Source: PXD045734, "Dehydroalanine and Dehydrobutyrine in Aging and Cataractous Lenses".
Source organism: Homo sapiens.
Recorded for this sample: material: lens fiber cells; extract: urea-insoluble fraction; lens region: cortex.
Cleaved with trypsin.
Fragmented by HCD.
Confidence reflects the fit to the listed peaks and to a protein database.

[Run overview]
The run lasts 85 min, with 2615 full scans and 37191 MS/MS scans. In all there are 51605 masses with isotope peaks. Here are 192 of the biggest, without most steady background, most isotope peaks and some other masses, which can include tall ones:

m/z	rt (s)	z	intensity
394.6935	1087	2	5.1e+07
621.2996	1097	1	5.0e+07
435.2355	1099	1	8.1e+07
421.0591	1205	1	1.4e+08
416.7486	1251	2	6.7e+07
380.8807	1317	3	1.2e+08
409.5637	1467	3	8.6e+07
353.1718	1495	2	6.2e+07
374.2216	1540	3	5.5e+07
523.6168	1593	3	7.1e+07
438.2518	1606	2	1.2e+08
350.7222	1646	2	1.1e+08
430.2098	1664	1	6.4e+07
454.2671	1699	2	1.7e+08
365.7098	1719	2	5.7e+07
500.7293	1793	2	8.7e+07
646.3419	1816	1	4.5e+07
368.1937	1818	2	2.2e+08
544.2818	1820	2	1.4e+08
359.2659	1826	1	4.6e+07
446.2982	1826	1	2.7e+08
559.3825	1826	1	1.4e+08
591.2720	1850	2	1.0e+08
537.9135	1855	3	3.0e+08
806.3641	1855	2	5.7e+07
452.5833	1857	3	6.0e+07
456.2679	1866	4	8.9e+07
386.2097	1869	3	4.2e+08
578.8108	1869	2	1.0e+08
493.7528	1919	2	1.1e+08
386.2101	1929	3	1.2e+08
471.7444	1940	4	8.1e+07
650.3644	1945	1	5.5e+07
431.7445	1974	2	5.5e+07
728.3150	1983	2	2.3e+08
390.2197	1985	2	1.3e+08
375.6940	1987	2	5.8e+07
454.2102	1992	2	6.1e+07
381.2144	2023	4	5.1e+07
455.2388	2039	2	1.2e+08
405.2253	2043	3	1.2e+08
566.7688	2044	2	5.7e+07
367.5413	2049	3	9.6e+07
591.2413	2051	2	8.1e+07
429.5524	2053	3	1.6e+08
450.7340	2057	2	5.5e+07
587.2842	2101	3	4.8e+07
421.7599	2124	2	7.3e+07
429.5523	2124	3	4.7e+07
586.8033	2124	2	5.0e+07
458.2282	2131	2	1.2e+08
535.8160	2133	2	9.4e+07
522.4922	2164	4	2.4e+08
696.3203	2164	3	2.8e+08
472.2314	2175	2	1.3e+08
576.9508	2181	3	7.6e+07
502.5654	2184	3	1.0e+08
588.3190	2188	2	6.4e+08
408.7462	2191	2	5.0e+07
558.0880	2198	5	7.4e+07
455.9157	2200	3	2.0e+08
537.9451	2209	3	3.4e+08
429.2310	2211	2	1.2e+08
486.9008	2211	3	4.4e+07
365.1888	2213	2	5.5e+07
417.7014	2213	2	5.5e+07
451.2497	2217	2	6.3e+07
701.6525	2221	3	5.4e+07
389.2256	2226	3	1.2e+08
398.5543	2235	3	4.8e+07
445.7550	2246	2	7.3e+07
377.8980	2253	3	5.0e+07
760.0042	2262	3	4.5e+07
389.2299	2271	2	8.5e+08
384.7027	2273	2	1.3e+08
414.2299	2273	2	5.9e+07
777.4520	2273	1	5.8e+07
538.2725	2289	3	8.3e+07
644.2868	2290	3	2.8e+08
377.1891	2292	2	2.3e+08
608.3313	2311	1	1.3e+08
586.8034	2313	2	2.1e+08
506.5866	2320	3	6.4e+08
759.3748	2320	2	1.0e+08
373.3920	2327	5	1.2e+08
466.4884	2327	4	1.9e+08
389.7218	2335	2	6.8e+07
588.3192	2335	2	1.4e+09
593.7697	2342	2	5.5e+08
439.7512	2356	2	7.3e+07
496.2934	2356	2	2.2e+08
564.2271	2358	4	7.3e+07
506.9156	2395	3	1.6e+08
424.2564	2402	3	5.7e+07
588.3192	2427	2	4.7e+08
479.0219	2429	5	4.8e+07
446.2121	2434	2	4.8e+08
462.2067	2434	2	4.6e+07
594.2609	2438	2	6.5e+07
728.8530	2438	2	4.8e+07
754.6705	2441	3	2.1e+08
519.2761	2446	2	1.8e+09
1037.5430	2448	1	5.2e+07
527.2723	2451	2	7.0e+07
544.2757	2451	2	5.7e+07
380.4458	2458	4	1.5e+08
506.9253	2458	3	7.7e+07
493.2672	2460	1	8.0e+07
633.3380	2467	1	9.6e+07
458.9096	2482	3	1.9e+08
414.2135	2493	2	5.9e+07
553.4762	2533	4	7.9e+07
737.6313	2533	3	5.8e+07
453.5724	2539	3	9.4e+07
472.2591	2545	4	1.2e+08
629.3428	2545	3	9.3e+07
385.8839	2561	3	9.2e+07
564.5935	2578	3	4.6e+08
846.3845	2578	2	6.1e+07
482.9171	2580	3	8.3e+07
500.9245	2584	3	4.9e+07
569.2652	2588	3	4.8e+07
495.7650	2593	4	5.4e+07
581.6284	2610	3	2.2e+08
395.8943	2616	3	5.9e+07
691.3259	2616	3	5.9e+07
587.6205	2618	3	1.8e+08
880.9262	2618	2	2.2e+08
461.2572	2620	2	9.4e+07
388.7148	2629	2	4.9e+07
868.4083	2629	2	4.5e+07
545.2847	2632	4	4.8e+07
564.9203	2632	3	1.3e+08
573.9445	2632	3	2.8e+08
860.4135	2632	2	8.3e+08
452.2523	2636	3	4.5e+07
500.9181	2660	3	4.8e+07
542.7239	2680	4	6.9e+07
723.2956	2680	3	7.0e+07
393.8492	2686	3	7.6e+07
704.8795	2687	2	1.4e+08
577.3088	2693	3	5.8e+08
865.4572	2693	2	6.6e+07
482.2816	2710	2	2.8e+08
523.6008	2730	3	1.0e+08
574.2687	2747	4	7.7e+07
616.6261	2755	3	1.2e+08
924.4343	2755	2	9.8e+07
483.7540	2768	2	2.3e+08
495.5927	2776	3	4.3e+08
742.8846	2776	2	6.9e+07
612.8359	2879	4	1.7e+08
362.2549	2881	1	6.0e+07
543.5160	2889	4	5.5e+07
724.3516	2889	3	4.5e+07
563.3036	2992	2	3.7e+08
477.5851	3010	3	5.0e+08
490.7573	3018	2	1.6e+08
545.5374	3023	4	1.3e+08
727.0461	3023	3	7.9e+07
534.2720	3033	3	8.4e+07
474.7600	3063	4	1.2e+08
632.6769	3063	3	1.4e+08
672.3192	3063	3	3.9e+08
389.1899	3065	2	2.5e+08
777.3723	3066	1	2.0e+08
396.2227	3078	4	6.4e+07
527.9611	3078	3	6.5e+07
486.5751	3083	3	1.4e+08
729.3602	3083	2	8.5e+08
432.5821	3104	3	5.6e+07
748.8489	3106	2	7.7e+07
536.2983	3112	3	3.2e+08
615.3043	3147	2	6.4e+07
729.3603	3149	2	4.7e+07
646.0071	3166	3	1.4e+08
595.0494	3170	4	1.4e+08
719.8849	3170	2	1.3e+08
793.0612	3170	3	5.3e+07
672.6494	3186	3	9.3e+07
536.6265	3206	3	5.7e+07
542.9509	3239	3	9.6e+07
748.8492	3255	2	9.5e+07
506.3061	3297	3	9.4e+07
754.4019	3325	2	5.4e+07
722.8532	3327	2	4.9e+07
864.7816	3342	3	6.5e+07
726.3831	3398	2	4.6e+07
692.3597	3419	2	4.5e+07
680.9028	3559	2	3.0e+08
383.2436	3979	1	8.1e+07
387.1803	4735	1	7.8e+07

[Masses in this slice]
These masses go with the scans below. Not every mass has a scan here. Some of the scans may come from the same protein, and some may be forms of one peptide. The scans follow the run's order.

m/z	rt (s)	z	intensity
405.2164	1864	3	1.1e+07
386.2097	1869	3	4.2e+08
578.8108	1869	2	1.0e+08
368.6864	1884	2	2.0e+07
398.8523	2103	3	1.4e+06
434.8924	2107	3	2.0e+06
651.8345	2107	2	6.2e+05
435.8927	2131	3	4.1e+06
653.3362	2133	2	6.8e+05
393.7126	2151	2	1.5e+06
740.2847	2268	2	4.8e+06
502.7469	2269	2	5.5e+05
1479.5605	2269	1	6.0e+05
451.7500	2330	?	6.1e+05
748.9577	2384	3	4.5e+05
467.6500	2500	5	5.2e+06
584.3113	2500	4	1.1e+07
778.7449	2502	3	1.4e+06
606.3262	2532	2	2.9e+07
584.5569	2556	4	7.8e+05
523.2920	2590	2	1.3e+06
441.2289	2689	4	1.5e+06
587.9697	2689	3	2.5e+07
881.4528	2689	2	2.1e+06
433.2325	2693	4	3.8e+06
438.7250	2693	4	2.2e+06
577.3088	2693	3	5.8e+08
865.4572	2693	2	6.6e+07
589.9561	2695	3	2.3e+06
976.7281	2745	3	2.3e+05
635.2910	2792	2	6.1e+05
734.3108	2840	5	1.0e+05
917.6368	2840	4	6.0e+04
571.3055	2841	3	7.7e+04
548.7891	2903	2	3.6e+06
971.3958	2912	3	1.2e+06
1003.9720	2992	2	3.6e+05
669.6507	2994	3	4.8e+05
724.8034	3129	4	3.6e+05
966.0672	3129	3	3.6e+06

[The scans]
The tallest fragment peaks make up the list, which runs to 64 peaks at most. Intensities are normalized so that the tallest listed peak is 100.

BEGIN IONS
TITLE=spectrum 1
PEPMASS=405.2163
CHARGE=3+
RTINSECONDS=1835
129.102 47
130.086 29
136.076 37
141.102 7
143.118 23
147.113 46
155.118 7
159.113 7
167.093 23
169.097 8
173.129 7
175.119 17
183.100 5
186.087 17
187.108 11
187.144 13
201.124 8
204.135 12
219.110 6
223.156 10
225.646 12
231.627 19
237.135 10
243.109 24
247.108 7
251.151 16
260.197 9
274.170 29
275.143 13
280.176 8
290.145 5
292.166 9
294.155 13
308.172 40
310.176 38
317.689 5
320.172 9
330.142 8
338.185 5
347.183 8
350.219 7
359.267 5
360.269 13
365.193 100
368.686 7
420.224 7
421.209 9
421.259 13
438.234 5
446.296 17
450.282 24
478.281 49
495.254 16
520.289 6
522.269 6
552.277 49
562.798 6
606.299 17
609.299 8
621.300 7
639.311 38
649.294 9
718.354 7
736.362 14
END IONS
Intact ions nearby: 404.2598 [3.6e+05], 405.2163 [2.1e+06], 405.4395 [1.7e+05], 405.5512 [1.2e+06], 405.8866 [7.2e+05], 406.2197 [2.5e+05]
First choice: AVH(cam)LPSGGQYK
How sure: 0.45
Alternatives: (cam)-AVHLPSGGQYK (0.40)
Source protein: Gamma-crystallin S (CRYGS, P22914)
Fragment assignments (first sequence):
147.11 → y1
310.18 → y2
438.23 → y3
495.25 → y4
552.28 → y5
639.31 → y6
736.36 → y7
368.69 → y7++
522.27 → y9++
365.19 → b3
183.10 → b3++
478.28 → b4
129.10 → y1-H2O
130.09 → y1-NH3
292.17 → y2-H2O
420.22 → y3-H2O
421.21 → y3-NH3
621.30 → y6-H2O
718.35 → y7-H2O
562.80 → y10-H2O++
347.18 → b3-H2O
143.12 → a2
450.28 → a4
186.09 → int GQ
243.11 → int GGQ
280.18 → int H(cam)L-CO
294.16 → int VH(cam)
308.17 → int H(cam)L
330.14 → int SGGQ
136.08 → immonium Y

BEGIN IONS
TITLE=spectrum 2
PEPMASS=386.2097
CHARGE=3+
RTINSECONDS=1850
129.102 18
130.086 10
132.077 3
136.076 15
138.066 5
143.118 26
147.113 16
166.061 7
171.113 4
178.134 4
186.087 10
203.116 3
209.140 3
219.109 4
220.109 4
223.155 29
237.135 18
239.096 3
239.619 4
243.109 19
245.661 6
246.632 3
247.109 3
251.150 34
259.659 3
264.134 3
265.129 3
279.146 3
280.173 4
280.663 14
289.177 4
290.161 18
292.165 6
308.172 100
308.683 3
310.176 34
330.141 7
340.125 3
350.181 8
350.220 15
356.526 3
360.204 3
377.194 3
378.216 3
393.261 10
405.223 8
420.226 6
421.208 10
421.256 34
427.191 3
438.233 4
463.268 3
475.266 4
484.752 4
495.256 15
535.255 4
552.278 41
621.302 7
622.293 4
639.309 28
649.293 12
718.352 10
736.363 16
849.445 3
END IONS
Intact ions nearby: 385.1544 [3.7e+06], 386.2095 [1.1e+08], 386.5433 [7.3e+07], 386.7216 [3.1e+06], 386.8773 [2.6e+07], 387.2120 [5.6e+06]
First choice: AVHLPSGGQYK
How sure: 0.99
Source protein: Gamma-crystallin S (CRYGS, P22914)
Fragment assignments:
147.11 → y1
310.18 → y2
438.23 → y3
495.26 → y4
552.28 → y5
639.31 → y6
736.36 → y7
849.45 → y8
171.11 → b2
308.17 → b3
421.26 → b4
259.66 → b5++
129.10 → y1-H2O
130.09 → y1-NH3
292.17 → y2-H2O
420.23 → y3-H2O
421.21 → y3-NH3
239.62 → y4-NH3++
535.26 → y5-NH3
621.30 → y6-H2O
718.35 → y7-H2O
484.75 → y9-H2O++
290.16 → b3-H2O
143.12 → a2
393.26 → a4
186.09 → int GQ
209.14 → int VH-CO
223.16 → int HL-CO
237.14 → int VH
243.11 → int GGQ
251.15 → int HL
330.14 → int SGGQ
350.22 → int VHL
427.19 → int PSGGQ
136.08 → immonium Y

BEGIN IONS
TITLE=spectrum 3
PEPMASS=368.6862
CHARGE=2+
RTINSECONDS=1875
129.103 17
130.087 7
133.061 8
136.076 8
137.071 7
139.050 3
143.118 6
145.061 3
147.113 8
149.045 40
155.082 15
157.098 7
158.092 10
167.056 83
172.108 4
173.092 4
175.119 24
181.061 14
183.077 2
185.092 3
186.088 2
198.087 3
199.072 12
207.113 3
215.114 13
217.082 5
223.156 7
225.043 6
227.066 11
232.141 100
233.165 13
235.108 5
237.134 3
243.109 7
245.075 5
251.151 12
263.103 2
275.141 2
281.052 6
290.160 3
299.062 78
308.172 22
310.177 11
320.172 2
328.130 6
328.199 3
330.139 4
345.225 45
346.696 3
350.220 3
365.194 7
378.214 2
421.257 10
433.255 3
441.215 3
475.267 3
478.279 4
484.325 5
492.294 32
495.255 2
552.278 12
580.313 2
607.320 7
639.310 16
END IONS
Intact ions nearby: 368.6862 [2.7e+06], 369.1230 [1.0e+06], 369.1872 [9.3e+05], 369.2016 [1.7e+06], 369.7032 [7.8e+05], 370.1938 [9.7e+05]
Relative to scan 2, the neutral mass is about 420.25 Da lighter. The peaks in common include scan 2's y1, y2, y4, y5 and y6.
First choice: PSGGQYK
How sure: 0.70
Source protein: Gamma-crystallin S (CRYGS, P22914), if the peptide is right
Fragment assignments:
147.11 → y1
310.18 → y2
495.26 → y4
552.28 → y5
639.31 → y6
185.09 → b2
129.10 → y1-H2O
130.09 → y1-NH3
157.10 → a2
136.08 → immonium Y

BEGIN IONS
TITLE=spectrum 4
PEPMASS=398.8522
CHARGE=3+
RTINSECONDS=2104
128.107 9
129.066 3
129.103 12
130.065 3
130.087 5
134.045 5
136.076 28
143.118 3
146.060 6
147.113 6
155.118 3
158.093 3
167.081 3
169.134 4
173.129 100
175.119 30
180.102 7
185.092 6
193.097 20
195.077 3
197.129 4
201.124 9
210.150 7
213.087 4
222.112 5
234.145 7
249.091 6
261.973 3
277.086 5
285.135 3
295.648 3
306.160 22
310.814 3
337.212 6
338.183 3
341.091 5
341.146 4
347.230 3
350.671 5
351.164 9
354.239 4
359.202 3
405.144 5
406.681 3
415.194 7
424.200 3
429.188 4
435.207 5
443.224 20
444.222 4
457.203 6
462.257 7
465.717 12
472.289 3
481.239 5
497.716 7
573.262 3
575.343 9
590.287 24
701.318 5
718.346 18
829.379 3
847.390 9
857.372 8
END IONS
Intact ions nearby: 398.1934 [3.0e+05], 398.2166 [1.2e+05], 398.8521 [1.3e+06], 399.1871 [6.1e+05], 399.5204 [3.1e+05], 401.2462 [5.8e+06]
First choice: SIM(ox)EQFHMR
How sure: 0.99
Source protein: Gamma-crystallin S (CRYGS, P22914)
Fragment assignments:
175.12 → y1
306.16 → y2
443.22 → y3
222.11 → y3++
590.29 → y4
295.65 → y4++
718.35 → y5
847.39 → y6
424.20 → y6++
497.72 → y7++
201.12 → b2
158.09 → y1-NH3
573.26 → y4-NH3
701.32 → y5-NH3
351.16 → y5-NH3++
829.38 → y6-H2O
415.19 → y6-H2O++
465.72 → y7-CH4SO++
173.13 → a2
249.09 → int M(ox)E-CO
277.09 → int M(ox)E
285.14 → int FH
405.14 → int M(ox)EQ

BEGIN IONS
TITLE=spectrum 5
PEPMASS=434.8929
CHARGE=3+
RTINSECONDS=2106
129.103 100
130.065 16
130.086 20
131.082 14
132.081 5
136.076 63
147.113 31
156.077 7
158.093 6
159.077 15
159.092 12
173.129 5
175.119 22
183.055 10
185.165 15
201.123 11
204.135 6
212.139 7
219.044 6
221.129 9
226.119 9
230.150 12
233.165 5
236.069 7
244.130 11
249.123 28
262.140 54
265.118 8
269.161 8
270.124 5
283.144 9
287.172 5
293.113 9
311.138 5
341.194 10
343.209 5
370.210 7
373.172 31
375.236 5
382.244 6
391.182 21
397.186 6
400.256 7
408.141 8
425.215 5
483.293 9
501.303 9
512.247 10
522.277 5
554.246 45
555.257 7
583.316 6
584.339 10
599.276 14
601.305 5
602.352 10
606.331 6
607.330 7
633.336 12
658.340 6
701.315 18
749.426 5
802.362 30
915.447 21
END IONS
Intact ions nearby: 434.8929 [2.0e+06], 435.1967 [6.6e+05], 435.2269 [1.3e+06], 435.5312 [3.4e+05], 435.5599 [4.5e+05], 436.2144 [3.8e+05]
First choice: TGTKITFYEDK
How sure: 0.99
Source protein: Gamma-crystallin S (CRYGS, P22914)
Fragment assignments:
147.11 → y1
262.14 → y2
391.18 → y3
554.25 → y4
701.32 → y5
802.36 → y6
915.45 → y7
522.28 → y8++
601.31 → y10++
159.08 → b2
501.30 → b5
602.35 → b6
749.43 → b7
129.10 → y1-H2O
130.09 → y1-NH3
244.13 → y2-H2O
373.17 → y3-H2O
370.21 → b4-H2O
483.29 → b5-H2O
584.34 → b6-H2O
131.08 → a2
212.14 → int TK-H2O
221.13 → int TF-CO
230.15 → int TK
249.12 → int TF
265.12 → int YE-CO
269.16 → int GTK-H2O
283.14 → int FY-CO
287.17 → int GTK
293.11 → int YE
311.14 → int FY
400.26 → int GTKI
408.14 → int YED
136.08 → immonium Y

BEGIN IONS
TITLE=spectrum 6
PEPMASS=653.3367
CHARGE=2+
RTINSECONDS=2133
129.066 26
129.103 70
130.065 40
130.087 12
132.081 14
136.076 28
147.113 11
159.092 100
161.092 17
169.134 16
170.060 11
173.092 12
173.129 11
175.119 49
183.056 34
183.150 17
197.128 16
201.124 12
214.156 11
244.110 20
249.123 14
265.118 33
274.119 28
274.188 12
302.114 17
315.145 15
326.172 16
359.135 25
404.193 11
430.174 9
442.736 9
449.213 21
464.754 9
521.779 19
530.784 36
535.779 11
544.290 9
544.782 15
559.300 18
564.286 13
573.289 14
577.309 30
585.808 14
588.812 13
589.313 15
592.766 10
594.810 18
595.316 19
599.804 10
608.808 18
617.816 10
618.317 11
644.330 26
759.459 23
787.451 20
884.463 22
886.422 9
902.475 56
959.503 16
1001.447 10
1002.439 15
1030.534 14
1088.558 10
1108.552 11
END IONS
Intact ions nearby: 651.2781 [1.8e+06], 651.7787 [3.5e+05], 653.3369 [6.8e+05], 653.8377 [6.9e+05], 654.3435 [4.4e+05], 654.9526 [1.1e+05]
First choice: EYRKPIDWGAA
How sure: 0.99
Source protein: Gamma-crystallin S (CRYGS, P22914)
Fragment assignments:
161.09 → y2
404.19 → y4
588.81 → y10++
449.21 → b3
577.31 → b4
787.45 → b6
902.48 → b7
1088.56 → b8
544.78 → b8++
573.29 → b9++
608.81 → b10++
559.30 → b4-H2O
884.46 → b7-H2O
442.74 → b7-H2O++
535.78 → b8-H2O++
564.29 → b9-H2O++
599.80 → b10-H2O++
265.12 → a2
644.33 → precursor-H2O++
315.15 → int WGA
326.17 → int PID
359.14 → int DWG
430.17 → int DWGA
136.08 → immonium Y
159.09 → immonium W
589.31 → y10++ isotope

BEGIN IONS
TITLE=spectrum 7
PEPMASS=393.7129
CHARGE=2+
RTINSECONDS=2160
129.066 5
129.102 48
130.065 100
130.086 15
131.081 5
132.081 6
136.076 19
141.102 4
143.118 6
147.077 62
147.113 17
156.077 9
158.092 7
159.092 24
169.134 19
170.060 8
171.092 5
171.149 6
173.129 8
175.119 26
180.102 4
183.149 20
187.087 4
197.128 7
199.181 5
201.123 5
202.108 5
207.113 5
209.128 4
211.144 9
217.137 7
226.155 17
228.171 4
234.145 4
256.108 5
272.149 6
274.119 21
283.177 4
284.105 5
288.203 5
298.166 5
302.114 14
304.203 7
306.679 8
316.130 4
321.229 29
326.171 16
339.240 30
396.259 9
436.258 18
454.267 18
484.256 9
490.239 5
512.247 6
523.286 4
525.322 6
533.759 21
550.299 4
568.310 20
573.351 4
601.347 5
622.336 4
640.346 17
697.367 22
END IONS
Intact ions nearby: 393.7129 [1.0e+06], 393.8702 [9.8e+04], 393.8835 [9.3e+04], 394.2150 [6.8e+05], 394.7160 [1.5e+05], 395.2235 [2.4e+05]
First choice: KPIDWGA
How sure: 0.95
Source protein: Gamma-crystallin S (CRYGS, P22914)
Fragment assignments:
147.08 → y2
226.16 → b2
339.24 → b3
454.27 → b4
640.35 → b5
697.37 → b6
129.07 → y2-H2O
209.13 → b2-NH3
321.23 → b3-H2O
436.26 → b4-H2O
622.34 → b5-H2O
326.17 → int PID
512.25 → int PIDW
159.09 → immonium W

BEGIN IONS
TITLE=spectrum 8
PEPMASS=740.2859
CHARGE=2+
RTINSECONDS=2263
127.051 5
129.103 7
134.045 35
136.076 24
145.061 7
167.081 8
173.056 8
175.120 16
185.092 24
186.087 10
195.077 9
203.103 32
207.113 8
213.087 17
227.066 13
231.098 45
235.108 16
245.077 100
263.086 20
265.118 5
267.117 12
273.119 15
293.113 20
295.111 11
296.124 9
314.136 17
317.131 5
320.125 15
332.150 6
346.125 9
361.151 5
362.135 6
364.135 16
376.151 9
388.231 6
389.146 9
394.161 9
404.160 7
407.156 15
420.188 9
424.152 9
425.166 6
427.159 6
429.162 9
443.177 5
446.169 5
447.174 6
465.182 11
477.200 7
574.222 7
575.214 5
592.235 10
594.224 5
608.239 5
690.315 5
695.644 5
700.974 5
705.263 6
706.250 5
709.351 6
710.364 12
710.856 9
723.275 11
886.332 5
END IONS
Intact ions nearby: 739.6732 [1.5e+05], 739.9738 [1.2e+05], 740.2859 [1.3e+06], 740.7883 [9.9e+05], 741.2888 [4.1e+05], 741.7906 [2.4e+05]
First choice: GDFSGQMYETTED
How sure: 0.99
Source protein: Gamma-crystallin S (CRYGS, P22914)
Fragment assignments:
134.05 → y1
263.09 → y2
364.14 → y3
465.18 → y4
594.22 → y5
173.06 → b2
320.13 → b3
407.16 → b4
592.24 → b6
723.28 → b7
886.33 → b8
245.08 → y2-H2O
346.13 → y3-H2O
447.17 → y4-H2O
389.15 → b4-H2O
446.17 → b5-H2O
574.22 → b6-H2O
575.21 → b6-NH3
705.26 → b7-H2O
706.25 → b7-NH3
145.06 → a2
185.09 → int TT-H2O
186.09 → int GQ
203.10 → int TT
207.11 → int FS-CO
213.09 → int ET-H2O
231.10 → int ET
235.11 → int FS
265.12 → int YE-CO
267.12 → int MY-CO
273.12 → int SGQ
293.11 → int YE
295.11 → int MY
376.15 → int YET-H2O
394.16 → int YET
404.16 → int SGQM
420.19 → int FSGQ
424.15 → int MYE
136.08 → immonium Y

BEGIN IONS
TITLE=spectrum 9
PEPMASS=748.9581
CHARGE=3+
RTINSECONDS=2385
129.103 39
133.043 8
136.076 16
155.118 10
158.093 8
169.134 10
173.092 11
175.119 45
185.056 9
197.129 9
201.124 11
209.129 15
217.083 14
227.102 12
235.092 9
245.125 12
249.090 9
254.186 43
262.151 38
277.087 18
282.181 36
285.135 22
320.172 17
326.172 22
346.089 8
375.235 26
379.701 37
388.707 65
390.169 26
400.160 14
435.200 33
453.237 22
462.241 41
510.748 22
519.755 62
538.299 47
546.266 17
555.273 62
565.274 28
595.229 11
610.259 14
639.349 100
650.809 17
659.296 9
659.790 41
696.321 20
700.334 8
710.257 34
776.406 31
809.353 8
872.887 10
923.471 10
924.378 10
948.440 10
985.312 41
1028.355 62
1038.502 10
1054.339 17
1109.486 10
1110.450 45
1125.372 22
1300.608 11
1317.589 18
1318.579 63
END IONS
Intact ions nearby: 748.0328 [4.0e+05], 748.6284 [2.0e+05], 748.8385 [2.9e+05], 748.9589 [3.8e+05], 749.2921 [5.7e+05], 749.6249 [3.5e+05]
First choice: RYDC(cam)DC(cam)DC(triox)ADFHTYLSR
How sure: 0.90
Source protein: Gamma-crystallin S (CRYGS, P22914)
Fragment assignments:
175.12 → y1
262.15 → y2
375.24 → y3
538.30 → y4
639.35 → y5
776.41 → y6
388.71 → y6++
923.47 → y7
462.24 → y7++
1038.50 → y8
519.76 → y8++
555.27 → y9++
320.17 → b2
435.20 → b3
595.23 → b4
710.26 → b5
985.31 → b7
158.09 → y1-NH3
245.13 → y2-NH3
379.70 → y6-H2O++
453.24 → y7-H2O++
510.75 → y8-H2O++
546.27 → y9-H2O++
201.12 → int LS
285.14 → int FH
400.16 → int DFH
133.04 → immonium C(cam)
136.08 → immonium Y

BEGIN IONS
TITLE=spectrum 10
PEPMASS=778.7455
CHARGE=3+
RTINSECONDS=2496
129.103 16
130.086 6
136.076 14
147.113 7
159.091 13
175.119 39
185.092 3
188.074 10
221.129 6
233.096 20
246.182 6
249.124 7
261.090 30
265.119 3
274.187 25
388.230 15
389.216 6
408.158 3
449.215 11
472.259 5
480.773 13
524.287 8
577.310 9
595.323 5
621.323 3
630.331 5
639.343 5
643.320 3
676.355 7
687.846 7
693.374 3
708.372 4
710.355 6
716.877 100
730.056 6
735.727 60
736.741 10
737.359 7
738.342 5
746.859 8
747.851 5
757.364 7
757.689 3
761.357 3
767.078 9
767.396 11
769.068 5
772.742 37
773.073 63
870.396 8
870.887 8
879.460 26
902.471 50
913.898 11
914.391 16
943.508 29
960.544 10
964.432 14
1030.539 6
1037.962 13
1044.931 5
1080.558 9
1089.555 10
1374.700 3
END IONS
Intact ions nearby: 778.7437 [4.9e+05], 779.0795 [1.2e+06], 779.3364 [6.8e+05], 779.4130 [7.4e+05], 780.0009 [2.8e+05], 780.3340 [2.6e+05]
Against scan 6, the neutral mass is about 1028.56 Da heavier. Recurring here: scan 6's b3, b4 and b7.
First choice: EYRKPIDWGAASPAVQSFRR
How sure: 0.90
Source protein: Gamma-crystallin S (CRYGS, P22914)
Fragment assignments:
175.12 → y1
693.37 → y5
960.54 → y8
480.77 → y8++
524.29 → y9++
595.32 → y11++
716.88 → y13++
879.46 → y16++
943.51 → y17++
735.73 → y19+++
449.22 → b3
577.31 → b4
902.47 → b7
1374.70 → b12
687.85 → b12++
1080.56 → b19++
676.36 → y5-NH3
472.26 → y8-NH3++
1030.54 → y9-NH3
708.37 → y13-NH3++
265.12 → a2
772.74 → precursor-H2O+++
773.07 → precursor-NH3+++
185.09 → int SP
136.08 → immonium Y
159.09 → immonium W

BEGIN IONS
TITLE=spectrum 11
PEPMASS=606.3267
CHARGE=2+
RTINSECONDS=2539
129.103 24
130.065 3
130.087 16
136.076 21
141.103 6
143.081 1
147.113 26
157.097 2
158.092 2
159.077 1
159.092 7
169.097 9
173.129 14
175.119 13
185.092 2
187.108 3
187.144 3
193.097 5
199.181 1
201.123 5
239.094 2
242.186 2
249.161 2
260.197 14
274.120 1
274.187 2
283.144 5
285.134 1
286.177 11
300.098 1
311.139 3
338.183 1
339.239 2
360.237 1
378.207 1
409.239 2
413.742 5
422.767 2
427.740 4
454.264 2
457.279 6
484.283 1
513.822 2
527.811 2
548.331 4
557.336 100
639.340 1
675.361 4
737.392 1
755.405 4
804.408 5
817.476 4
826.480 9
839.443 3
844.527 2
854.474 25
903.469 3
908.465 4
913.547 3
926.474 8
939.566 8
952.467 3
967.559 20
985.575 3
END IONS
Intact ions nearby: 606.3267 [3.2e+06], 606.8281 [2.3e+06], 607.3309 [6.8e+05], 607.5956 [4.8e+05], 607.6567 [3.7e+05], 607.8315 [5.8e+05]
First choice: KPIDWGAASPAV
How sure: 0.70
Source protein: Gamma-crystallin S (CRYGS, P22914), if the peptide is right
Fragment assignments:
286.18 → y3
339.24 → b3
454.26 → b4
839.44 → b8
926.47 → b9
908.47 → b9-H2O
159.09 → immonium W

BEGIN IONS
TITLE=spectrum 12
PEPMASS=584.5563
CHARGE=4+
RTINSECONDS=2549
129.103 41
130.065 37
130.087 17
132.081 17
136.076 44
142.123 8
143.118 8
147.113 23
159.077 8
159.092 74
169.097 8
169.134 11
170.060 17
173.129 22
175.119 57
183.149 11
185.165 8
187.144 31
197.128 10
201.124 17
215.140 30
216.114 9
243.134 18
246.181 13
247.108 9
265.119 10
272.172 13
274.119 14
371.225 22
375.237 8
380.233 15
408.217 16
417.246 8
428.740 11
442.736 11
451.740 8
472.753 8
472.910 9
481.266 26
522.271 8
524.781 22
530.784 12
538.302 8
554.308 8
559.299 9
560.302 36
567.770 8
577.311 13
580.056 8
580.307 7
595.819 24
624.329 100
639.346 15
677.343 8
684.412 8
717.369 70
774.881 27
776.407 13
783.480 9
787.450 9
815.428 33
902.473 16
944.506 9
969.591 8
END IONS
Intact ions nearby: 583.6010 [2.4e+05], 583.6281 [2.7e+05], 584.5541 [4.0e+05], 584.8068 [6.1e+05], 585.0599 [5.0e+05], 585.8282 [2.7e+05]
Relative to scan 10, the neutral mass is about 0.98 Da heavier. Recurring here: scan 10's b4, b7 and y1. Shifted by that mass, divided by the ion's charge: scan 10's y8++ to 481.27, y9++ to 524.78, y11++ to 595.82, y13++ to 717.37.
First choice: EYRKPIDWGAASPAVQ(deam)SFRR
How sure: 0.85
Source protein: Gamma-crystallin S (CRYGS, P22914)
Fragment assignments:
175.12 → y1
481.27 → y8++
524.78 → y9++
560.30 → y10++
595.82 → y11++
624.33 → y12++
717.37 → y13++
774.88 → y14++
577.31 → b4
787.45 → b6
902.47 → b7
451.74 → b7++
677.34 → y5-NH3
776.41 → y6-NH3
472.75 → y8-NH3++
559.30 → b4-H2O
442.74 → b7-H2O++
265.12 → a2
580.06 → precursor-H2O++++
159.08 → int AS
169.10 → int PA
136.08 → immonium Y
159.09 → immonium W
580.31 → precursor-H2O++++ isotope

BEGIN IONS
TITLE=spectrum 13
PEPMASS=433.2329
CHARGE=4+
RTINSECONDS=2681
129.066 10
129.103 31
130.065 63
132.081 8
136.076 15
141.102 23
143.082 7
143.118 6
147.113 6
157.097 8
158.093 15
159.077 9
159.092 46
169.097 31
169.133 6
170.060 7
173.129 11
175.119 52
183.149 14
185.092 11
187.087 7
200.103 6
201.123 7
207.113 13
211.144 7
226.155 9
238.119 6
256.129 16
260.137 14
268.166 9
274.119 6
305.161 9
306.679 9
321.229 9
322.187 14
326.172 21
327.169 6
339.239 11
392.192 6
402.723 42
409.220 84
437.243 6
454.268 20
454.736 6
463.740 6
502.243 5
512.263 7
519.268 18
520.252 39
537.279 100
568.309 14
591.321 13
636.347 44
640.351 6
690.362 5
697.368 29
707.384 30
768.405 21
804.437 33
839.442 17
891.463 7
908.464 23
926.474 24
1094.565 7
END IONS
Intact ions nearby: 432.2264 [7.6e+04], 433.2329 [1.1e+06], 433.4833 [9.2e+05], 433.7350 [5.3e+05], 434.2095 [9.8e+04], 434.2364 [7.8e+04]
Against scan 7, the neutral mass is about 943.49 Da heavier. Recurring here: scan 7's b2, b3, b4, b5 and b6.
First choice: KPIDWGAASPAVQSFR
How sure: 0.99
Source protein: Gamma-crystallin S (CRYGS, P22914)
Fragment assignments:
175.12 → y1
322.19 → y2
409.22 → y3
537.28 → y4
636.35 → y5
707.38 → y6
804.44 → y7
402.72 → y7++
891.46 → y8
226.16 → b2
339.24 → b3
454.27 → b4
640.35 → b5
697.37 → b6
768.41 → b7
839.44 → b8
926.47 → b9
463.74 → b9++
512.26 → b10++
1094.57 → b11
158.09 → y1-NH3
305.16 → y2-NH3
392.19 → y3-NH3
519.27 → y4-H2O
520.25 → y4-NH3
260.14 → y4-H2O++
690.36 → y6-NH3
321.23 → b3-H2O
437.24 → b4-NH3
908.46 → b9-H2O
454.74 → b9-H2O++
129.07 → int GA
141.10 → int PA-CO
143.08 → int AA
157.10 → int SP-CO
159.08 → int AS
169.10 → int PA
183.15 → int PI-CO
185.09 → int SP
200.10 → int GAA
211.14 → int PI
238.12 → int ASP-H2O
256.13 → int ASP
268.17 → int PAV
326.17 → int PID
327.17 → int AASP
159.09 → immonium W

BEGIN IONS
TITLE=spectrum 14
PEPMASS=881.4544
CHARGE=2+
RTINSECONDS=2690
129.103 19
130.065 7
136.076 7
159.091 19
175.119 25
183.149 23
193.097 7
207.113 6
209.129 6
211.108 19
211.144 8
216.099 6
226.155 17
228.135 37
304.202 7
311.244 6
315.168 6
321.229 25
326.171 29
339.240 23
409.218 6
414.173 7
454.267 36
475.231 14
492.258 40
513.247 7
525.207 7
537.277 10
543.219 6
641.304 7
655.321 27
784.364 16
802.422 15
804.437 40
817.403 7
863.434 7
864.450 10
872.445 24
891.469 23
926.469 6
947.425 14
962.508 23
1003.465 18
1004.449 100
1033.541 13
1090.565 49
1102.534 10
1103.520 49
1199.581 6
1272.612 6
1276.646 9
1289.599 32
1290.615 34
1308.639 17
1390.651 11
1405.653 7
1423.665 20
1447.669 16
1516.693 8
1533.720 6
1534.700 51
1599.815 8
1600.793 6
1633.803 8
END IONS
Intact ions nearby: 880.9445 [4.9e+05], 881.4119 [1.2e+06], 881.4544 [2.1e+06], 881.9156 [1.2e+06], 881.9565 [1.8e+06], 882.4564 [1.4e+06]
Relative to scan 13, this peptide measures about 31.99 Da heavier. The peaks in common include that scan's b2, b3, b4, y1, y3, y4, y7 and y8.
First choice: KPIDW(diox)GAASPAVQSFR
How sure: 0.90
Source protein: Gamma-crystallin S (CRYGS, P22914)
Fragment assignments:
175.12 → y1
409.22 → y3
537.28 → y4
804.44 → y7
891.47 → y8
962.51 → y9
1033.54 → y10
1090.57 → y11
1308.64 → y12
1423.67 → y13
1633.80 → y15
817.40 → y15++
226.16 → b2
339.24 → b3
454.27 → b4
1290.62 → y12-H2O
1405.65 → y13-H2O
209.13 → b2-NH3
321.23 → b3-H2O
311.24 → a3
872.45 → precursor-H2O++
183.15 → int PI-CO
211.14 → int PI
216.10 → int QS
228.14 → int VQ
315.17 → int VQS
326.17 → int PID
159.09 → immonium W

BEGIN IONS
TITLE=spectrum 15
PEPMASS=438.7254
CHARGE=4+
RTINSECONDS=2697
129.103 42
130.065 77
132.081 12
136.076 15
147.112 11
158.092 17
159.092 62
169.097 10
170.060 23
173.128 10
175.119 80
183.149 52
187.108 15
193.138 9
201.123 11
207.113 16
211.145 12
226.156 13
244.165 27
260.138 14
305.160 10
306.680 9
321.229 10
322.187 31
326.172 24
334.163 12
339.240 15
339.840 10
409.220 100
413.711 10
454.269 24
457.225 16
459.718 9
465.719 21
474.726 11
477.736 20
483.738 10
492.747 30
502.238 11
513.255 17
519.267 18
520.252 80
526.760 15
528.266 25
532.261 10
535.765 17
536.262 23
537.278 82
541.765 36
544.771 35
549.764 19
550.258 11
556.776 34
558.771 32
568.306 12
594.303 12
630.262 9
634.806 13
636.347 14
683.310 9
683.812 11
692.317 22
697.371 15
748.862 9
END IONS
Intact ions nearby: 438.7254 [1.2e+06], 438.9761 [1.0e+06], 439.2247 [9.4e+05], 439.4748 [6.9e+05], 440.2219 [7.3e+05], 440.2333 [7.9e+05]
First choice: unknown

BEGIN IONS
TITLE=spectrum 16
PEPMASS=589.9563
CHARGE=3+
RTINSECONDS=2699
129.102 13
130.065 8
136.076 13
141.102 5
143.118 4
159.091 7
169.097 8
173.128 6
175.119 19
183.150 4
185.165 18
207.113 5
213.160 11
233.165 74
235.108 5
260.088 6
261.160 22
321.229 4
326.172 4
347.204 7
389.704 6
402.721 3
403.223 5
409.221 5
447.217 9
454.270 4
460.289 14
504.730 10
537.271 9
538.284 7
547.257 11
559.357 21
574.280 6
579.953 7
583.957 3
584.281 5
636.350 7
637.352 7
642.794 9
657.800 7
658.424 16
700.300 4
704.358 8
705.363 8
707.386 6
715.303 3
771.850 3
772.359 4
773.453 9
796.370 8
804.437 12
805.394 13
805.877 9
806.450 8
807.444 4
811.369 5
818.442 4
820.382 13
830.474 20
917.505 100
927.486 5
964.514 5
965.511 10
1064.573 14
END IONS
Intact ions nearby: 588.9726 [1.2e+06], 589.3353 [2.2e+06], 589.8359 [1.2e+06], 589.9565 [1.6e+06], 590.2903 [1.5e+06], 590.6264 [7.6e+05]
First choice: not identified

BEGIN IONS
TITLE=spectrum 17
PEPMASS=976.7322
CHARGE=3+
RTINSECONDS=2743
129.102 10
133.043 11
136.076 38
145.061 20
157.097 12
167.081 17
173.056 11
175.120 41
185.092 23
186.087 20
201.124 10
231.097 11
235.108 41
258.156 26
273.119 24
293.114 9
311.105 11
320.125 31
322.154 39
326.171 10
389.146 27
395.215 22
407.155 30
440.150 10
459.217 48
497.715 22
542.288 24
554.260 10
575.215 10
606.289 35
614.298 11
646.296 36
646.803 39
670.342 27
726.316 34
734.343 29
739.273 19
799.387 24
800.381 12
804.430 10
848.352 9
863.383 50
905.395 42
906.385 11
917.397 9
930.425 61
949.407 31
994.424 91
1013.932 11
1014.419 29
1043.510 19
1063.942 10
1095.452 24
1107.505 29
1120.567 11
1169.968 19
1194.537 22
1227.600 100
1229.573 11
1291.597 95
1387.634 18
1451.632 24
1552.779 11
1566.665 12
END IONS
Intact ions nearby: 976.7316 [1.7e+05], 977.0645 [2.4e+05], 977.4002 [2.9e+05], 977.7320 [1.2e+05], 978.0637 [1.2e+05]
Compared with scan 8, the neutral mass is about 1448.62 Da heavier. The peaks in common include scan 8's b2, b3 and b4.
First choice: GDFSGQM(ox)YETTEDC(cam)PSIMEQFHM(ox)R
How sure: 0.99
Source protein: Gamma-crystallin S (CRYGS, P22914)
Fragment assignments:
175.12 → y1
322.15 → y2
459.22 → y3
606.29 → y4
734.34 → y5
863.38 → y6
994.42 → y7
497.72 → y7++
1107.51 → y8
554.26 → y8++
1194.54 → y9
1291.60 → y10
646.30 → y10++
1451.63 → y11
726.32 → y11++
1566.67 → y12
848.35 → y13++
949.41 → y15++
1013.93 → y16++
1095.45 → y17++
173.06 → b2
320.13 → b3
407.16 → b4
739.27 → b7
258.16 → y2-CH4SO
395.22 → y3-CH4SO
542.29 → y4-CH4SO
670.34 → y5-CH4SO
799.39 → y6-CH4SO
930.43 → y7-CH4SO
1043.51 → y8-CH4SO
1227.60 → y10-CH4SO
614.30 → y10-CH4SO++
1387.63 → y11-CH4SO
917.40 → y15-CH4SO++
389.15 → b4-H2O
575.22 → b6-NH3
145.06 → a2
157.10 → int PS-CO
167.08 → int PS-H2O
185.09 → int PS
186.09 → int GQ
201.12 → int SI
231.10 → int ET
235.11 → int FS
273.12 → int SGQ
293.11 → int YE
311.11 → int M(ox)Y
440.15 → int M(ox)YE
133.04 → immonium C(cam)
136.08 → immonium Y
646.80 → y10++ isotope

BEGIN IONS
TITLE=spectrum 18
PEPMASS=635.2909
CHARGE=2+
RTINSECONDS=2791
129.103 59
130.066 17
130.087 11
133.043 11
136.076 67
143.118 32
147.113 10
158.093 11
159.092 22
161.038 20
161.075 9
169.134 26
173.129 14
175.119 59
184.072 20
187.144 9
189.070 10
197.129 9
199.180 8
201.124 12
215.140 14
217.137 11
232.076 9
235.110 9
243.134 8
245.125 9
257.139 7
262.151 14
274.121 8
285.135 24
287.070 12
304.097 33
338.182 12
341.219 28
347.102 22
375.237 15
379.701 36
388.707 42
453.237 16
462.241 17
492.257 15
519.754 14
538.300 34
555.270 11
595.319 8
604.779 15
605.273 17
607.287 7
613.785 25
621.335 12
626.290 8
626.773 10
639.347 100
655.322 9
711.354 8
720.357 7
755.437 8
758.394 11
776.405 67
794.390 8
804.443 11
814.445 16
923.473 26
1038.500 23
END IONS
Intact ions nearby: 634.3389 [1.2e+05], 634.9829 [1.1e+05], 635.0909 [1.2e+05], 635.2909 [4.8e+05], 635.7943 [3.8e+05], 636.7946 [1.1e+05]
Relative to scan 9, this peptide measures about 975.29 Da lighter. Shared peaks include that scan's y5, y6, y6++, y7, y7++, y8, y8++ and y9++.
First choice: C(cam)ADFHTYLSR
How sure: 0.99
Source protein: Gamma-crystallin S (CRYGS, P22914)
Fragment assignments:
175.12 → y1
262.15 → y2
375.24 → y3
538.30 → y4
639.35 → y5
776.41 → y6
388.71 → y6++
923.47 → y7
462.24 → y7++
1038.50 → y8
519.75 → y8++
555.27 → y9++
232.08 → b2
347.10 → b3
158.09 → y1-NH3
245.13 → y2-NH3
621.34 → y5-H2O
758.39 → y6-H2O
379.70 → y6-H2O++
453.24 → y7-H2O++
133.04 → a1
626.77 → precursor-NH3++
173.13 → int LS-CO
201.12 → int LS
257.14 → int FH-CO
285.14 → int FH
136.08 → immonium Y

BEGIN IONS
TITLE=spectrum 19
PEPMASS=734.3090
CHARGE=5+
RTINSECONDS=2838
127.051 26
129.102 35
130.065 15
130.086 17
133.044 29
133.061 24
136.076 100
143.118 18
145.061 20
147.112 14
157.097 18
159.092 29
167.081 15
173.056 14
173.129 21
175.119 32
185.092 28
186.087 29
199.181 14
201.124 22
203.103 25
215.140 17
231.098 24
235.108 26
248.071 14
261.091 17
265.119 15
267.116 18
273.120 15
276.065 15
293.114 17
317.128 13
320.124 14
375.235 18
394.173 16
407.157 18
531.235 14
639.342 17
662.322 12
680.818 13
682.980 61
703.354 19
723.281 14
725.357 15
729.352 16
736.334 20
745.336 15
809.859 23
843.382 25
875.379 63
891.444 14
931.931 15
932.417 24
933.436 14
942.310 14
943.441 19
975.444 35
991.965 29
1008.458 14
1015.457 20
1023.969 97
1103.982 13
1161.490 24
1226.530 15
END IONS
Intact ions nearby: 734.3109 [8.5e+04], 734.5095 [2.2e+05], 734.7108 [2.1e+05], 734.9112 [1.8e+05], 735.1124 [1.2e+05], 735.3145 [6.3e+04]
Against scan 17, the neutral mass is about 739.33 Da heavier. Recurring here: scan 17's b2, b3 and b4.
First choice: GDFSGQMYETTEDC(cam)PSIMEQ(deam)FHM(ox)REIHSC(cam)K
How sure: 0.85
Alternatives: GDFSGQMYETTEDC(cam)PSIMEQ(deam)FH(ox)MREIHSC(cam)K (0.10)
Source protein: Gamma-crystallin S (CRYGS, P22914)
Fragment assignments (first sequence):
147.11 → y1
394.17 → y3
531.24 → y4
680.82 → y10++
745.34 → y11++
809.86 → y12++
875.38 → y13++
931.93 → y14++
975.44 → y15++
1023.97 → y16++
682.98 → y16+++
1103.98 → y17++
736.33 → y17+++
1161.49 → y18++
173.06 → b2
320.12 → b3
407.16 → b4
723.28 → b7
129.10 → y1-H2O
130.09 → y1-NH3
843.38 → y13-CH4SO++
943.44 → y15-CH4SO++
991.97 → y16-CH4SO++
1015.46 → y16-NH3++
145.06 → a2
157.10 → int PS-CO
167.08 → int PS-H2O
173.13 → int SI-CO
185.09 → int PS
186.09 → int GQ
201.12 → int SI
203.10 → int TT
231.10 → int ET
235.11 → int FS
248.07 → int SC(cam)
261.09 → int ME
265.12 → int YE-CO
273.12 → int SGQ
276.07 → int DC(cam)
293.11 → int YE
317.13 → int GQM
133.04 → immonium C(cam)
136.08 → immonium Y

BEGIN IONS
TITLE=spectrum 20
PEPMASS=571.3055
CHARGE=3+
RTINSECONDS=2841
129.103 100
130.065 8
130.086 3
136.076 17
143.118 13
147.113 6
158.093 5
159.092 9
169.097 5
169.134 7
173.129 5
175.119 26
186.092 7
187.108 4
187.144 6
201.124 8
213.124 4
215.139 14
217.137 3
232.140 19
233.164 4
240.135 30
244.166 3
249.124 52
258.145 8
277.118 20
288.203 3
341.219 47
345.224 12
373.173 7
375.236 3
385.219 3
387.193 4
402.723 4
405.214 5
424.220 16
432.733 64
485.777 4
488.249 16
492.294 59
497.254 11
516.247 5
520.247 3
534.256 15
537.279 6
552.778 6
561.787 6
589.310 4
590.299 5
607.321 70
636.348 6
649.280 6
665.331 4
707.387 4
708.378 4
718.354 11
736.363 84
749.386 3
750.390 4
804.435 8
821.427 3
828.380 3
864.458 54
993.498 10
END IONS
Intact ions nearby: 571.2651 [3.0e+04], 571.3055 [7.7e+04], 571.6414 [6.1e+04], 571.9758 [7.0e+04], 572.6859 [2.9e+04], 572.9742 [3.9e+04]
First choice: KPID(-h2o)WGAASPAVQSFR
How sure: 0.35
Source protein: Gamma-crystallin S (CRYGS, P22914), if the peptide is right
Fragment assignments:
175.12 → y1
537.28 → y4
636.35 → y5
707.39 → y6
804.44 → y7
402.72 → y7++
750.39 → b7
821.43 → b8
158.09 → y1-NH3
520.25 → y4-NH3
159.09 → immonium W

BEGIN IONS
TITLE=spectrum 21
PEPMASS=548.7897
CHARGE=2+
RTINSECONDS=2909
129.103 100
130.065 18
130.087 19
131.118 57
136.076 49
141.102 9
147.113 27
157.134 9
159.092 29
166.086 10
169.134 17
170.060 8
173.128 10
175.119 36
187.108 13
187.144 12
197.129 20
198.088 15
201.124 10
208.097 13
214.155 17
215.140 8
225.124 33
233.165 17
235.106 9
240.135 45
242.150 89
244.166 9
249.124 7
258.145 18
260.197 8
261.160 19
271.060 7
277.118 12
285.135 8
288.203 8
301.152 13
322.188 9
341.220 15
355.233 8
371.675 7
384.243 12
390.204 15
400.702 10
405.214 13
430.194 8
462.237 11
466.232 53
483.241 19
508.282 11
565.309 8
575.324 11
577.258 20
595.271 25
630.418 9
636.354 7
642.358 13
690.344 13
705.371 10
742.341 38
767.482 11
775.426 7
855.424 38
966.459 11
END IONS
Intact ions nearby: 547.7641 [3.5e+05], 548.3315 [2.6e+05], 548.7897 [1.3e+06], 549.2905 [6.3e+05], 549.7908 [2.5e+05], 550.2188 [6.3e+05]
First choice: IQIFEKGDF
How sure: 0.99
Source protein: Gamma-crystallin S (CRYGS, P22914)
Fragment assignments:
166.09 → y1
466.23 → y4
595.27 → y5
742.34 → y6
371.68 → y6++
855.42 → y7
242.15 → b2
355.23 → b3
577.26 → y5-H2O
966.46 → y8-NH3
483.24 → y8-H2O++
225.12 → b2-NH3
214.16 → a2
301.15 → int KGD
390.20 → int IFE
405.21 → int FEK
430.19 → int EKGD
462.24 → int FEKG

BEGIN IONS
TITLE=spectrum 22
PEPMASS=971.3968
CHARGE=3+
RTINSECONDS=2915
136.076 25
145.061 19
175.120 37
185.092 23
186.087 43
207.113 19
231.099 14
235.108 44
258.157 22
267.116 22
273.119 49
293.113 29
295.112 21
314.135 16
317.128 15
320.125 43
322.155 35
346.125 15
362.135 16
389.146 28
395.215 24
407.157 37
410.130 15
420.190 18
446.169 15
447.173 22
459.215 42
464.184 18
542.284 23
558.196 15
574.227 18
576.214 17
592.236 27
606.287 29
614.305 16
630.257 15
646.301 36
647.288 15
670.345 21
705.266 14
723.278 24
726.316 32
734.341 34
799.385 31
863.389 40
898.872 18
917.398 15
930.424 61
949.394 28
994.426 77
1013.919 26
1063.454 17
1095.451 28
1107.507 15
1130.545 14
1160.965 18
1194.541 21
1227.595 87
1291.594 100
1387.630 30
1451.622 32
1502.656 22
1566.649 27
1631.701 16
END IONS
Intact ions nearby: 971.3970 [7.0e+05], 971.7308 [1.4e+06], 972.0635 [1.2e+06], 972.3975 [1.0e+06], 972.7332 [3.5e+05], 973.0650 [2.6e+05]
Against scan 17, this peptide measures about 16.01 Da lighter. Recurring here: that scan's y10, y10++, y11, y11++, y12, y15++, y16++ and y17++. Shifted by that mass: that scan's b7 to 723.28.
First choice: GDFSGQMYETTEDC(cam)PSIMEQFHM(ox)R
How sure: 0.99
Source protein: Gamma-crystallin S (CRYGS, P22914)
Fragment assignments:
175.12 → y1
322.16 → y2
459.22 → y3
606.29 → y4
734.34 → y5
863.39 → y6
994.43 → y7
1107.51 → y8
1194.54 → y9
1291.59 → y10
646.30 → y10++
1451.62 → y11
726.32 → y11++
1566.65 → y12
898.87 → y14++
949.39 → y15++
1013.92 → y16++
1095.45 → y17++
1160.97 → y18++
320.13 → b3
407.16 → b4
592.24 → b6
723.28 → b7
258.16 → y2-CH4SO
395.22 → y3-CH4SO
542.28 → y4-CH4SO
670.35 → y5-CH4SO
799.39 → y6-CH4SO
930.42 → y7-CH4SO
1130.55 → y9-CH4SO
1227.60 → y10-CH4SO
614.31 → y10-CH4SO++
1387.63 → y11-CH4SO
1502.66 → y12-CH4SO
1631.70 → y13-CH4SO
917.40 → y15-CH4SO++
1063.45 → y17-CH4SO++
389.15 → b4-H2O
446.17 → b5-H2O
574.23 → b6-H2O
705.27 → b7-H2O
145.06 → a2
185.09 → int PS
186.09 → int GQ
207.11 → int FS-CO
231.10 → int ET
235.11 → int FS
267.12 → int MY-CO
273.12 → int SGQ
293.11 → int YE
295.11 → int MY
317.13 → int GQM
346.13 → int TED
420.19 → int FSGQ
447.17 → int TTED
136.08 → immonium Y

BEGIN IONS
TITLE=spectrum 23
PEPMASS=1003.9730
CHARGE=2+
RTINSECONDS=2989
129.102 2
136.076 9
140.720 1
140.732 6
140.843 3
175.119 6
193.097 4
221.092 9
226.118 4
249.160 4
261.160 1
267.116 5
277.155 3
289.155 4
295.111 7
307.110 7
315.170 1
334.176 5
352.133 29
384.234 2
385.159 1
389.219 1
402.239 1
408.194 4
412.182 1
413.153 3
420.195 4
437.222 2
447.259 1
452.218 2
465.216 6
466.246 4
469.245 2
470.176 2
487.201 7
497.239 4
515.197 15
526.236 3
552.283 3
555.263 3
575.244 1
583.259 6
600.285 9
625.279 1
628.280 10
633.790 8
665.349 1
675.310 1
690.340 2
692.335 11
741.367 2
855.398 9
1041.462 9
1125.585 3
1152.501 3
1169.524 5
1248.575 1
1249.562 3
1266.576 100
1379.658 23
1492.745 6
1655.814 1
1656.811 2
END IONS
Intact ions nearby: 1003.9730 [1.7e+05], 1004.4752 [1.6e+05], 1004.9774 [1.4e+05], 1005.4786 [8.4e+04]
First choice: GYMYILPQGEYPEYQR
How sure: 0.99
Source protein: Gamma-crystallin S (CRYGS, P22914)
Fragment assignments:
175.12 → y1
466.25 → y3
692.34 → y5
855.40 → y6
1041.46 → y8
1169.52 → y9
1266.58 → y10
633.79 → y10++
1379.66 → y11
690.34 → y11++
1492.75 → y12
1655.81 → y13
221.09 → b2
352.13 → b3
515.20 → b4
628.28 → b5
741.37 → b6
675.31 → y5-NH3
1152.50 → y9-NH3
1248.58 → y10-H2O
1249.56 → y10-NH3
625.28 → y10-NH3++
193.10 → a2
487.20 → a4
600.29 → a5
226.12 → int PQ
249.16 → int YI-CO
267.12 → int YM-CO
277.16 → int YI
295.11 → int YM
408.19 → int MYI
412.18 → int PQGE
575.24 → int PQGEY
136.08 → immonium Y
1656.81 → y13 isotope

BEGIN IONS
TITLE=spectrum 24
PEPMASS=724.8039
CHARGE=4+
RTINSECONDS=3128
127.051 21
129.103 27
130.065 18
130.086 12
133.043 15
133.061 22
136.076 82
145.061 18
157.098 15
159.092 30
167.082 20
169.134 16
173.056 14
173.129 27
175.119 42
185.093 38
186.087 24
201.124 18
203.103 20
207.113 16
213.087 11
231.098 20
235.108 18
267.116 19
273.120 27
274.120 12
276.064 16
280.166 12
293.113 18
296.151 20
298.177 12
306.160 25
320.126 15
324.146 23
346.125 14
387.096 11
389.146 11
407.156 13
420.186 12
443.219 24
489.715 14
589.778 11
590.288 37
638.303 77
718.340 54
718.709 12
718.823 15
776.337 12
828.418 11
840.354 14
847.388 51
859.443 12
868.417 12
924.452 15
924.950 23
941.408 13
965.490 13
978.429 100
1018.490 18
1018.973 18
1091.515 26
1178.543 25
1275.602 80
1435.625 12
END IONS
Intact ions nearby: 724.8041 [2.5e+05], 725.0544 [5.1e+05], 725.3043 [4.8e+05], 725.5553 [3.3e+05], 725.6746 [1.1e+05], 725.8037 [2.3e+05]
Relative to scan 22, this peptide measures about 15.98 Da lighter. Shared peaks include scan 22's b3, b4 and y1. Moved by the same mass: scan 22's y6 to 847.39, y7 to 978.43, y8 to 1091.52, y9 to 1178.54, y10 to 1275.60.
First choice: GDFSGQMYETTEDC(cam)PSIMEQFHMR
How sure: 0.99
Source protein: Gamma-crystallin S (CRYGS, P22914)
Fragment assignments:
175.12 → y1
306.16 → y2
443.22 → y3
590.29 → y4
847.39 → y6
978.43 → y7
489.72 → y7++
1091.52 → y8
1178.54 → y9
589.78 → y9++
1275.60 → y10
638.30 → y10++
1435.63 → y11
840.35 → y13++
941.41 → y15++
173.06 → b2
320.13 → b3
407.16 → b4
389.15 → b4-H2O
145.06 → a2
157.10 → int PS-CO
167.08 → int PS-H2O
173.13 → int SI-CO
185.09 → int PS
186.09 → int GQ
201.12 → int SI
203.10 → int TT
207.11 → int FS-CO
213.09 → int ET-H2O
231.10 → int ET
235.11 → int FS
273.12 → int SGQ
276.06 → int DC(cam)
280.17 → int PSI-H2O
293.11 → int YE
298.18 → int PSI
346.13 → int TED
420.19 → int FSGQ
133.04 → immonium C(cam)
136.08 → immonium Y

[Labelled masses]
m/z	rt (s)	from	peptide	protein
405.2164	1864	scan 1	AVH(cam)LPSGGQYK (site uncertain)	CRYGS
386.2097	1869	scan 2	AVHLPSGGQYK	CRYGS
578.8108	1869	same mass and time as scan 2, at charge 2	AVHLPSGGQYK	CRYGS
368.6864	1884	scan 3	PSGGQYK (uncertain)	CRYGS, if the peptide is right
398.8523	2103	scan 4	SIM(ox)EQFHMR	CRYGS
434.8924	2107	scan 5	TGTKITFYEDK	CRYGS
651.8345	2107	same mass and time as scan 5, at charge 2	TGTKITFYEDK	CRYGS
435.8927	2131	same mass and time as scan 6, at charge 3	EYRKPIDWGAA	CRYGS
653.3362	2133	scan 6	EYRKPIDWGAA	CRYGS
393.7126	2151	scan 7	KPIDWGA	CRYGS
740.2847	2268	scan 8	GDFSGQMYETTED	CRYGS
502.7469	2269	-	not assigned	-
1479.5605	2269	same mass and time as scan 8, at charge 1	GDFSGQMYETTED	CRYGS
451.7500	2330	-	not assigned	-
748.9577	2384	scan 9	RYDC(cam)DC(cam)DC(triox)ADFHTYLSR	CRYGS
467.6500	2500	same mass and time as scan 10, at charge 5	EYRKPIDWGAASPAVQSFRR	CRYGS
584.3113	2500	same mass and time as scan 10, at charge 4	EYRKPIDWGAASPAVQSFRR	CRYGS
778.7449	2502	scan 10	EYRKPIDWGAASPAVQSFRR	CRYGS
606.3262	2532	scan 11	KPIDWGAASPAV (uncertain)	CRYGS, if the peptide is right
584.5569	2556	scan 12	EYRKPIDWGAASPAVQ(deam)SFRR	CRYGS
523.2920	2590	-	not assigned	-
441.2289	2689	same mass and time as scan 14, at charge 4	KPIDW(diox)GAASPAVQSFR	CRYGS
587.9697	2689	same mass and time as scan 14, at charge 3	KPIDW(diox)GAASPAVQSFR	CRYGS
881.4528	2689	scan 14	KPIDW(diox)GAASPAVQSFR	CRYGS
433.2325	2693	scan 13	KPIDWGAASPAVQSFR	CRYGS
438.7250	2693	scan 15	not assigned	-
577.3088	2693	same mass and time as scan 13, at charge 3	KPIDWGAASPAVQSFR	CRYGS
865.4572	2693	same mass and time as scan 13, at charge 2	KPIDWGAASPAVQSFR	CRYGS
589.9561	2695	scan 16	not assigned	-
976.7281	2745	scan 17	GDFSGQM(ox)YETTEDC(cam)PSIMEQFHM(ox)R	CRYGS
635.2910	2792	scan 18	C(cam)ADFHTYLSR	CRYGS
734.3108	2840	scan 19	GDFSGQMYETTEDC(cam)PSIMEQ(deam)FHM(ox)REIHSC(cam)K (site uncertain)	CRYGS
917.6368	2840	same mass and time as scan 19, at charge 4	GDFSGQMYETTEDC(cam)PSIMEQ(deam)FHM(ox)REIHSC(cam)K (site uncertain)	CRYGS
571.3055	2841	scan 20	KPID(-h2o)WGAASPAVQSFR (only a guess)	CRYGS, if the peptide is right
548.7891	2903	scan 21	IQIFEKGDF	CRYGS
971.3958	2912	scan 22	GDFSGQMYETTEDC(cam)PSIMEQFHM(ox)R	CRYGS
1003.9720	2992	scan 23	GYMYILPQGEYPEYQR	CRYGS
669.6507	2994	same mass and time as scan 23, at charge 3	GYMYILPQGEYPEYQR	CRYGS
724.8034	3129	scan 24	GDFSGQMYETTEDC(cam)PSIMEQFHMR	CRYGS
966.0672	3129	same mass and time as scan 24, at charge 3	GDFSGQMYETTEDC(cam)PSIMEQFHMR	CRYGS

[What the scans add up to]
- Scans 1, 2, 4, 5, 6, 7, 8, 9, 10, 12, 13, 14, 17, 18, 19, 21, 22, 23 and 24: 14 peptides of Gamma-crystallin S (CRYGS, P22914). These scans cover residues 4-14, 20-36, 57-72, 85-131 and 156-175 of its 178 residues. Scans 3, 11 and 20 may belong here too.